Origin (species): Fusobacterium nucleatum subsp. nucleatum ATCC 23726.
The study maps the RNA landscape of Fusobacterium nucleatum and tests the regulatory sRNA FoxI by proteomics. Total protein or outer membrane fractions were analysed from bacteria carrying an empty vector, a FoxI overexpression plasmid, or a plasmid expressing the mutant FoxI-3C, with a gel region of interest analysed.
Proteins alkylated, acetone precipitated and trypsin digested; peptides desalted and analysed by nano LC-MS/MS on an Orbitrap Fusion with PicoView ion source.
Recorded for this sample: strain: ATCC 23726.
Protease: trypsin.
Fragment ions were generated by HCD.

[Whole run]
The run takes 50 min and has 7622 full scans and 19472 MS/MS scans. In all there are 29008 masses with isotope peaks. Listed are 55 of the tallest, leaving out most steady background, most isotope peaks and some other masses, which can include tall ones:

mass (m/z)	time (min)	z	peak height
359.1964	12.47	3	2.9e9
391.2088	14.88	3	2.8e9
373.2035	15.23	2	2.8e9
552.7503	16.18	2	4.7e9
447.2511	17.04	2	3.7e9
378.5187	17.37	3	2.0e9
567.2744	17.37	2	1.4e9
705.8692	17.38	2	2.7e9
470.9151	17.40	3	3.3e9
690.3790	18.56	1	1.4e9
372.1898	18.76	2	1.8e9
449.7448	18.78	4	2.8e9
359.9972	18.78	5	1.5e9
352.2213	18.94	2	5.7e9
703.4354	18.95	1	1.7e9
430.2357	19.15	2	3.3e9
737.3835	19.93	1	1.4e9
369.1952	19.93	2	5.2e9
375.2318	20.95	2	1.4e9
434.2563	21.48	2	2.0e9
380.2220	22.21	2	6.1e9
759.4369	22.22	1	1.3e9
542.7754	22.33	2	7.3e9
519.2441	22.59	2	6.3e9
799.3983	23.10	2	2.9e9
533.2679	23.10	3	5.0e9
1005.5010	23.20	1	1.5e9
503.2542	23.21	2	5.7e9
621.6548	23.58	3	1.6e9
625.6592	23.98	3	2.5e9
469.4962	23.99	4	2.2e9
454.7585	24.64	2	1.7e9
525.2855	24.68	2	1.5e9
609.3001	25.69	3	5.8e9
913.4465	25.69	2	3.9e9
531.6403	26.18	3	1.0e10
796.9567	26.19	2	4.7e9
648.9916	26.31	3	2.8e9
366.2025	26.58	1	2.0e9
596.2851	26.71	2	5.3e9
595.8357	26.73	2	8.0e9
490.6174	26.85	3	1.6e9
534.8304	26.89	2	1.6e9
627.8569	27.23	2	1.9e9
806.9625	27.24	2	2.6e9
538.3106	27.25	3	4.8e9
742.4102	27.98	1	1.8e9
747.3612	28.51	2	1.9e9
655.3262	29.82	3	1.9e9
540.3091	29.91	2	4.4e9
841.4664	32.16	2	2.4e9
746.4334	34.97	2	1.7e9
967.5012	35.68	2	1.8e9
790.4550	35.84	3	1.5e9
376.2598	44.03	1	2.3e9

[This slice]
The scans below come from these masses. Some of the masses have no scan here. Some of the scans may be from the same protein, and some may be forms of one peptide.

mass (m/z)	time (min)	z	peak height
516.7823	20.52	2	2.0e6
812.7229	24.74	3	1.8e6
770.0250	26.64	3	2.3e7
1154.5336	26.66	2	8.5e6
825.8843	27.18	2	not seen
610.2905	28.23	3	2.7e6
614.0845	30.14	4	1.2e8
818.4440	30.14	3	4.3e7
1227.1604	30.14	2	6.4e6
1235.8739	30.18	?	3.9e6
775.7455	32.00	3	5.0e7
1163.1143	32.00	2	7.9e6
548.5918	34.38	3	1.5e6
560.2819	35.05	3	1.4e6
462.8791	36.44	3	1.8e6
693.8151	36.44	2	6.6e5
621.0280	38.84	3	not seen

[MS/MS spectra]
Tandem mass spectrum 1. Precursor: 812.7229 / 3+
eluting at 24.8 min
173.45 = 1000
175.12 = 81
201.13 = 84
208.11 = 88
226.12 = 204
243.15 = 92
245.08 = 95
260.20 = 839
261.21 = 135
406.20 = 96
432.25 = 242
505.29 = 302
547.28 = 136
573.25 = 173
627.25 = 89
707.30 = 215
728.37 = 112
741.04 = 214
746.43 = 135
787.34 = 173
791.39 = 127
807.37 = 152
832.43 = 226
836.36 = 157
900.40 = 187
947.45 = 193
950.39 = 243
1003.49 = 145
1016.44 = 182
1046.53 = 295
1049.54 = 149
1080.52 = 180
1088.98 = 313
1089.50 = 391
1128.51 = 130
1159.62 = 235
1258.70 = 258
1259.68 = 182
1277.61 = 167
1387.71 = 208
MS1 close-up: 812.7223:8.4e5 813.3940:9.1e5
Labelled peaks: y2 +IK 260.20; y4 +GD 432.25; y5 +N(deam) 547.28; y7 +RE 832.43; y8 +D 947.45; y9 +V 1046.53; y10 +I 1159.62; y11 +V 1258.70; y12 +E 1387.71; b2 +KN 243.15; b3 +Y 406.20; b6 +GED 707.30; b7 +E 836.36; b8 +N 950.39; b19^2+ 1088.98; y4-NH3^2+ 208.11; b2-NH3 226.12; int ED 245.08
Candidates:
#1 KNYGEDENVEVIVDREN(deam)GDIK, 98%
Protein: Transcription termination/antitermination protein NusA (nusA, D5RDJ3)

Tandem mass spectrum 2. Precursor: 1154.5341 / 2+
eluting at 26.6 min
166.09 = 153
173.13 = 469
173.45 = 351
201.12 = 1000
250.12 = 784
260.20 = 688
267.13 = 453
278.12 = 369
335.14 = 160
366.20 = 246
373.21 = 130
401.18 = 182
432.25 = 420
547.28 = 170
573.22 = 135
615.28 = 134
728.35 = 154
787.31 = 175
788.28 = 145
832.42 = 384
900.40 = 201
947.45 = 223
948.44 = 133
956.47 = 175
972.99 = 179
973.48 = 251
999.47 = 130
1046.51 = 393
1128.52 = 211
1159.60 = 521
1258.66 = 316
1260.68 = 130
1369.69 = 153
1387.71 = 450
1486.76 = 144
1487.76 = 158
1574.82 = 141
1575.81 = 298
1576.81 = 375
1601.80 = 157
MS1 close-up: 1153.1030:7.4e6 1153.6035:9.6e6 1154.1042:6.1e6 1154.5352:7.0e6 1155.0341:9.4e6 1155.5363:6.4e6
Compared with scan 1, the neutral mass is about 128.09 Da lighter. Shared peaks include scan 1's y2, y4, y5, y7, y8, y9, y10 and y12. Shifted by that mass: that scan's b3 to 278.12 (b2 here).
Labelled peaks: y2 +IK 260.20; y4 +GD 432.25; y5 +N(deam) 547.28; y7 +RE 832.42; y8 +D 947.45; y9 +V 1046.51; y10 +I 1159.60; y11 +V 1258.66; y12 +E 1387.71; y13 +V 1486.76; b2 +NY 278.12; b3 +G 335.14; y12-H2O 1369.69; a2 250.12; y13 isotope 1487.76
Candidates:
#1 NYGEDENVEVIVDREN(deam)GDIK, 98%
Protein: Transcription termination/antitermination protein NusA (nusA, D5RDJ3)

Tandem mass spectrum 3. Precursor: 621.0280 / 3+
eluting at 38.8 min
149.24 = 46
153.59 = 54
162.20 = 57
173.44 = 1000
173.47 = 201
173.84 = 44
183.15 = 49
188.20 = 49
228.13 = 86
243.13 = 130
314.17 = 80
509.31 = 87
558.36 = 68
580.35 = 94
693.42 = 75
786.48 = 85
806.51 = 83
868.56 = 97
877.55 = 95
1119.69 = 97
Labelled peaks: y4 509.31; y5 +A 580.35; y6 +L 693.42; y7 +L 806.51; y8 +A 877.55; y10 +EL 1119.69; int LEA 314.17
Candidates:
#1 ESVLEAIELALLAAYKK, 90%
Protein: Transcription termination/antitermination protein NusA (nusA, D5RDJ3)

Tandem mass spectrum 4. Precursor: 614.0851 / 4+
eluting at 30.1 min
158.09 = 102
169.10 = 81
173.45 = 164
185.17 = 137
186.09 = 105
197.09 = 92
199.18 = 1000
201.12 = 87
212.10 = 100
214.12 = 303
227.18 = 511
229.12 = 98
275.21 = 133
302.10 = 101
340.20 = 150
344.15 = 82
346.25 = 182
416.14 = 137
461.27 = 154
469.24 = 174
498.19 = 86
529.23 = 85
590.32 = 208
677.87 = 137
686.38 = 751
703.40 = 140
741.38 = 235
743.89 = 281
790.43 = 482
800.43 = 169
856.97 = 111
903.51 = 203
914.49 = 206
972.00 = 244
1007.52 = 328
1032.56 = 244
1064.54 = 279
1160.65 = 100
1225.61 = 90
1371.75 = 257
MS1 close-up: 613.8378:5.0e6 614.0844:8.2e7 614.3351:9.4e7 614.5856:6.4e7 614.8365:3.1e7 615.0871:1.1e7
Labelled peaks: y2 +KK 275.21; y3 +A 346.25; y4 +D 461.27; y5 +E 590.32; y6 +L 703.40; y7 +S 790.43; y8 +I 903.51; y9 +E 1032.56; y10 +K 1160.65; y12 +PN 1371.75; y12^2+ 686.38; y13^2+ +D 743.89; y14^2+ +L 800.43; y15^2+ +L 856.97; y16^2+ +D 914.49; y17^2+ +D 972.00; y18^2+ +A 1007.52; y19^2+ +N 1064.54; b2 +II 227.18; b7 741.38; y12-NH3^2+ 677.87; a2 199.18; int NA-CO 158.09; int NA 186.09; int IS 201.12; int PN 212.10; int VN 214.12; int DL 229.12; int ADD 302.10; int PNK 340.20; int DDL 344.15; int NADD 416.14; int PNKE 469.24
Candidates:
#1 IIVNADDLLDPNKEISLEDAKK, 99%
Protein: Transcription termination/antitermination protein NusA (nusA, D5RDJ3)

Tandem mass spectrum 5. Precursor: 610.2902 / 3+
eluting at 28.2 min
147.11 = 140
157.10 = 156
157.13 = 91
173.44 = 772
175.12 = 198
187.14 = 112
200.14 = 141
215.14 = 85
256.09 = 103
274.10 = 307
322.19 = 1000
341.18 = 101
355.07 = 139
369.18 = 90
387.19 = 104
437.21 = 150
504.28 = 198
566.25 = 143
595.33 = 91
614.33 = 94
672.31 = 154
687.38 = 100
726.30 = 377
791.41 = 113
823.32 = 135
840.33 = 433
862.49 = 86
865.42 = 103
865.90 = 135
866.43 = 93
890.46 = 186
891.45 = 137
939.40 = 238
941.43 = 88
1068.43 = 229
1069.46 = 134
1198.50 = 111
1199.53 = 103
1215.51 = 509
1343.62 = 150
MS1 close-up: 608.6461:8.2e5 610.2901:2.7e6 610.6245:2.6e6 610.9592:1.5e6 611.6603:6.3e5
Labelled peaks: y1 +R 175.12; y2 +F 322.19; y3 +D 437.21; y4 +E 566.25; y5 +C(cam) 726.30; y6 +N 840.33; y7 +V 939.40; y8 +E 1068.43; y9 +F 1215.51; y10 +K 1343.62; y10^2+ 672.31; b2 +VG 157.10; b8 890.46; y6-NH3 823.32; y9-NH3 1198.50; int TL-CO 187.14; int TL 215.14; int GDT-H2O 256.09; int GDT 274.10; int GDTL 387.19; int KFEV 504.28
Candidates:
#1 VGDTLKFEVNC(cam)EDFR, 99%
Protein: Transcription termination/antitermination protein NusA (nusA, D5RDJ3)

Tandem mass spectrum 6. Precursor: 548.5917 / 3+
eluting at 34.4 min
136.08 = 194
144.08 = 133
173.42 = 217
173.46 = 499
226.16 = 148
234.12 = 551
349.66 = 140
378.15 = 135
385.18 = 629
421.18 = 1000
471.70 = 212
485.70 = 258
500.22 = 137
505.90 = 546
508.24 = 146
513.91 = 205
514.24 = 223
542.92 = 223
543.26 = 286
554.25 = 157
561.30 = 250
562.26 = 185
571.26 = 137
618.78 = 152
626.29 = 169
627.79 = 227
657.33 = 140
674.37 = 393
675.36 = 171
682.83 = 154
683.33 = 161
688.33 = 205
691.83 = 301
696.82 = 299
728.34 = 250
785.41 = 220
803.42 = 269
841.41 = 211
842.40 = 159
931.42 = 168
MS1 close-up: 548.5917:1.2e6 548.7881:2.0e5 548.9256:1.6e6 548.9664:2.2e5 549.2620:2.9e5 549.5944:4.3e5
Labelled peaks: y4 561.30; y5 +L 674.37; y6 +E 803.42; y11^2+ 691.83; y6-H2O 785.41; y9-NH3^2+ 562.26; y10-H2O^2+ 626.29; y11-H2O^2+ 682.83; a2 234.12; p-NH3^3+ 542.92; y11-H2O^2+ isotope 683.33
Candidates:
#1 NFLEALDELEREK, carrying a calcium ion in place of two protons (+37.947 Da) at an undetermined site, 40%
#2 something unlisted, 60%
Protein: Transcription termination/antitermination protein NusA (nusA, D5RDJ3), if the peptide is right

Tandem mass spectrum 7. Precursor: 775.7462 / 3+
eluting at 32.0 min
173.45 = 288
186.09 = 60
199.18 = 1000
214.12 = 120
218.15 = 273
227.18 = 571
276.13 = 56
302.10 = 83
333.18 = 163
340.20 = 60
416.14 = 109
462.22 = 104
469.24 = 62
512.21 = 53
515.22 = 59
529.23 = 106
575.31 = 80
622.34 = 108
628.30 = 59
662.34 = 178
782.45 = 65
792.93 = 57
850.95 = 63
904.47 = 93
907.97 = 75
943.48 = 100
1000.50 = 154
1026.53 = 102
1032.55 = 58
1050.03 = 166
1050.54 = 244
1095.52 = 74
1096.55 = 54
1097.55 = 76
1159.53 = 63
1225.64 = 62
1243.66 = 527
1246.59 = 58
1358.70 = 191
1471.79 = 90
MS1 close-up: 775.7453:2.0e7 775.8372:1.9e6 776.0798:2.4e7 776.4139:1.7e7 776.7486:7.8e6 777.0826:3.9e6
Relative to scan 4, this peptide measures about 128.09 Da lighter. Recurring here: that scan's b2. Moved by the same mass: scan 4's y3 to 218.15 (y2 here), y4 to 333.18 (y3 here), y5 to 462.22 (y4 here), y6 to 575.31 (y5 here), y7 to 662.34 (y6 here).
Labelled peaks: y2 +AK 218.15; y3 +D 333.18; y4 +E 462.22; y5 +L 575.31; y6 +S 662.34; y8 +EI 904.47; y9 +K 1032.55; y11 +PN 1243.66; y11^2+ 622.34; y12 +D 1358.70; y13 +L 1471.79; y14^2+ +L 792.93; y16^2+ +DD 907.97; y17^2+ +A 943.48; y18^2+ +N 1000.50; y19^2+ +V 1050.03; b2 +II 227.18; y11-H2O 1225.64; y20-H2O^2+ 1097.55; a2 199.18; int NA 186.09; int VN 214.12; int ADD 302.10; int PNK 340.20; int NADD 416.14; int PNKE 469.24; y19^2+ isotope 1050.54
Candidates:
#1 IIVNADDLLDPNKEISLEDAK, 99%
Protein: Transcription termination/antitermination protein NusA (nusA, D5RDJ3)

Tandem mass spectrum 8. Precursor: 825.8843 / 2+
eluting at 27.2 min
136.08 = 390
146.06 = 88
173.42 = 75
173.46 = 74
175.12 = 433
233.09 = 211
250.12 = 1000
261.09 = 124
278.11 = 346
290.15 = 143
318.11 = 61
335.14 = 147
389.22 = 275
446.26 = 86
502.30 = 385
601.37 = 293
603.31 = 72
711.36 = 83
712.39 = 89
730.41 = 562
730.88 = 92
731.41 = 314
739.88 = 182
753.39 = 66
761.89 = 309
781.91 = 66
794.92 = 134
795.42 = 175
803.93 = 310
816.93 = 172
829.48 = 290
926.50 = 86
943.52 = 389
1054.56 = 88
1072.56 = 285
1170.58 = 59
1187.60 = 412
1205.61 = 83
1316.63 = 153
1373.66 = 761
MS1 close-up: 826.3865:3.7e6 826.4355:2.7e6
Against scan 2, this peptide measures about 657.30 Da lighter. Shared peaks include that scan's b2 and b3. Moved by the same mass: that scan's y7 to 175.12 (y1 here), y8 to 290.15 (y2 here), y9 to 389.22 (y3 here), y10 to 502.30 (y4 here), y11 to 601.37 (y5 here).
Labelled peaks: y1 +R 175.12; y2 +D 290.15; y3 +V 389.22; y4 +I 502.30; y5 +V 601.37; y6 +E 730.41; y7 +V 829.48; y8 +N 943.52; y9 +E 1072.56; y10 +D 1187.60; y11 +E 1316.63; y12 +G 1373.66; b2 +NY 278.11; b3 +G 335.14; y8-NH3 926.50; y9-H2O 1054.56; b2-NH3 261.09; b3-NH3 318.11; a2 250.12; immonium Y 136.08
Candidates:
#1 NYGEDENVEVIVDR, 99%
Protein: Transcription termination/antitermination protein NusA (nusA, D5RDJ3)

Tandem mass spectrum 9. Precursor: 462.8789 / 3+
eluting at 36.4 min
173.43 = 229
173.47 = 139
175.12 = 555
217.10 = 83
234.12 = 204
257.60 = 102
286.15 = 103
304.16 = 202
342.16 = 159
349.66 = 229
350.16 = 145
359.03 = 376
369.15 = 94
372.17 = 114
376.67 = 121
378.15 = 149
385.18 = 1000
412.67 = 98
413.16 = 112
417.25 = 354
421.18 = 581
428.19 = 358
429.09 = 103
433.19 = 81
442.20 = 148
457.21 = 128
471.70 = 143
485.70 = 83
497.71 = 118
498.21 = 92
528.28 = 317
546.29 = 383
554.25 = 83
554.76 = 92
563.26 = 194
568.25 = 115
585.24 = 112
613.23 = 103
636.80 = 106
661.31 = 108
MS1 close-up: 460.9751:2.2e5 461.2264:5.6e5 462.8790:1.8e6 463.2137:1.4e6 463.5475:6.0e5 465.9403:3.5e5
Labelled peaks: y1 +R 175.12; y2 +E 304.16; y3 +L 417.25; y4 +E 546.29; y5 +D 661.31; y9^2+ 563.26; y10^2+ +F 636.80; b5 613.23; y2-H2O 286.15; y4-H2O 528.28; y8-H2O^2+ 497.71; y8-NH3^2+ 498.21; y9-H2O^2+ 554.25; a2 234.12; p-NH3^3+ 457.21; int ELE 372.17
Candidates:
#1 NFLEALDELER, carrying a calcium ion in place of two protons (+37.947 Da) at an undetermined site, 90%
Protein: Transcription termination/antitermination protein NusA (nusA, D5RDJ3)

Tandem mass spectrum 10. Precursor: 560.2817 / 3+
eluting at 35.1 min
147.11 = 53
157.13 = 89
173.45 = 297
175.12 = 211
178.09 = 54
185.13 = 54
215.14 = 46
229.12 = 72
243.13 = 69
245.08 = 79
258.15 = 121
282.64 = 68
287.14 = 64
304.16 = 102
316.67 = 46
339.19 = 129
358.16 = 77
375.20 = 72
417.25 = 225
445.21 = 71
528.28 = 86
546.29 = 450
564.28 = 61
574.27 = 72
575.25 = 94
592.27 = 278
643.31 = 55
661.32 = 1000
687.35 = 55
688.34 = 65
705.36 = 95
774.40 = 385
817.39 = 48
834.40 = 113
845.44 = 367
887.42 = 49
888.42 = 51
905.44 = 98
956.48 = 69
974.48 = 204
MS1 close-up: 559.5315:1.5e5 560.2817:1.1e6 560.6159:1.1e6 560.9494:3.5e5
Compared with scan 9, the neutral mass is about 292.21 Da heavier. Recurring here: scan 9's y1, y2, y3, y4 and y5. Shifted by that mass: scan 9's b5 to 905.44 (b8 here).
Labelled peaks: y1 +R 175.12; y2 +E 304.16; y3 +L 417.25; y4 +E 546.29; y5 +D 661.32; y6 +L 774.40; y7 +A 845.44; y8 +E 974.48; b4 445.21; b5 +F 592.27; b6 +L 705.36; b7 +E 834.40; b8 +A 905.44; b12^2+ 688.34; y2-NH3 287.14; y4-H2O 528.28; y5-H2O 643.31; y8-H2O 956.48; b5-H2O 574.27; b5-NH3 575.25; b6-H2O 687.35; b8-H2O 887.42; b8-NH3 888.42; a5 564.28; int AL-CO 157.13; int AL 185.13; int LE-CO 215.14; int LD 229.12; int LE 243.13; int DE 245.08; int LDE 358.16; int NFL 375.20
Candidates:
#1 DSKNFLEALDELER, 99%
Protein: Transcription termination/antitermination protein NusA (nusA, D5RDJ3)

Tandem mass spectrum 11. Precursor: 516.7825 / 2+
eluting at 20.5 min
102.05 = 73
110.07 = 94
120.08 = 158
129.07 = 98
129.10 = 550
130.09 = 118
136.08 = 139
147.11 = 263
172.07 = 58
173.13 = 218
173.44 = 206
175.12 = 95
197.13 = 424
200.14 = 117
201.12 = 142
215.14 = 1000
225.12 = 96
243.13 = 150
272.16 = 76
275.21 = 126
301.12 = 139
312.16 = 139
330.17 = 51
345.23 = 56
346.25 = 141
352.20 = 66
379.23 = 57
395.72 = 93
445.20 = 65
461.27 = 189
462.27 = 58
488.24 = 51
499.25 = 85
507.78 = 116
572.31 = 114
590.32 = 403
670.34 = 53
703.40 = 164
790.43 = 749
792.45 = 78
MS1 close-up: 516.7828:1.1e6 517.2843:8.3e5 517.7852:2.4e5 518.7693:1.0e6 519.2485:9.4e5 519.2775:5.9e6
Against scan 4, this peptide measures about 1420.76 Da lighter. The peaks in common include scan 4's y2, y3, y4, y5, y6 and y7.
Labelled peaks: y1 +K 147.11; y2 +K 275.21; y3 +A 346.25; y4 +D 461.27; y5 +E 590.32; y6 +L 703.40; y6^2+ 352.20; y7 +S 790.43; y7^2+ 395.72; b2 +EI 243.13; b3 +S 330.17; y1-H2O 129.10; y1-NH3 130.09; y5-H2O 572.31; b2-H2O 225.12; b3-H2O 312.16; a1 102.05; a2 215.14; p-H2O^2+ 507.78; int IS-CO 173.13; int AK 200.14; int IS 201.12
Candidates:
#1 EISLEDAKK, 99%
Protein: Transcription termination/antitermination protein NusA (nusA, D5RDJ3)

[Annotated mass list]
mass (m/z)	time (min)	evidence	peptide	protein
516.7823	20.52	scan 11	EISLEDAKK	nusA
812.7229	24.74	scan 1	KNYGEDENVEVIVDREN(deam)GDIK	nusA
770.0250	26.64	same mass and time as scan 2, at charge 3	NYGEDENVEVIVDREN(deam)GDIK	nusA
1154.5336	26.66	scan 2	NYGEDENVEVIVDREN(deam)GDIK	nusA
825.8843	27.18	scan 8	NYGEDENVEVIVDR	nusA
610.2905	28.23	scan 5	VGDTLKFEVNC(cam)EDFR	nusA
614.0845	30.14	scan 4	IIVNADDLLDPNKEISLEDAKK	nusA
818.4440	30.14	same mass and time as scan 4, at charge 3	IIVNADDLLDPNKEISLEDAKK	nusA
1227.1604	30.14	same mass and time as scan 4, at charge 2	IIVNADDLLDPNKEISLEDAKK	nusA
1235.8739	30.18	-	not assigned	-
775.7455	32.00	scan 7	IIVNADDLLDPNKEISLEDAK	nusA
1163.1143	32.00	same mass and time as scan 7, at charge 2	IIVNADDLLDPNKEISLEDAK	nusA
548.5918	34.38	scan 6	NFLEALDELEREK with a calcium ion in place of two protons (+37.947 Da) (unlocalised) (only a guess)	nusA, if the peptide is right
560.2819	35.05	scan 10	DSKNFLEALDELER	nusA
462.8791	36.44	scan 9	NFLEALDELER plus a calcium ion in place of two protons (+37.947 Da), site not determined	nusA
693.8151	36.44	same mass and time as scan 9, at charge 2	NFLEALDELER with a calcium ion in place of two protons (+37.947 Da) (unlocalised)	nusA
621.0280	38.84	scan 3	ESVLEAIELALLAAYKK	nusA

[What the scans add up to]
- Scans 1, 2, 3, 4, 5, 7, 8, 9, 10 and 11: 10 peptides of Transcription termination/antitermination protein NusA (nusA, D5RDJ3). These scans cover residues 5-18, 25-61, 67-88 and 95-109 of its 357 residues. Scan 6 may belong here too.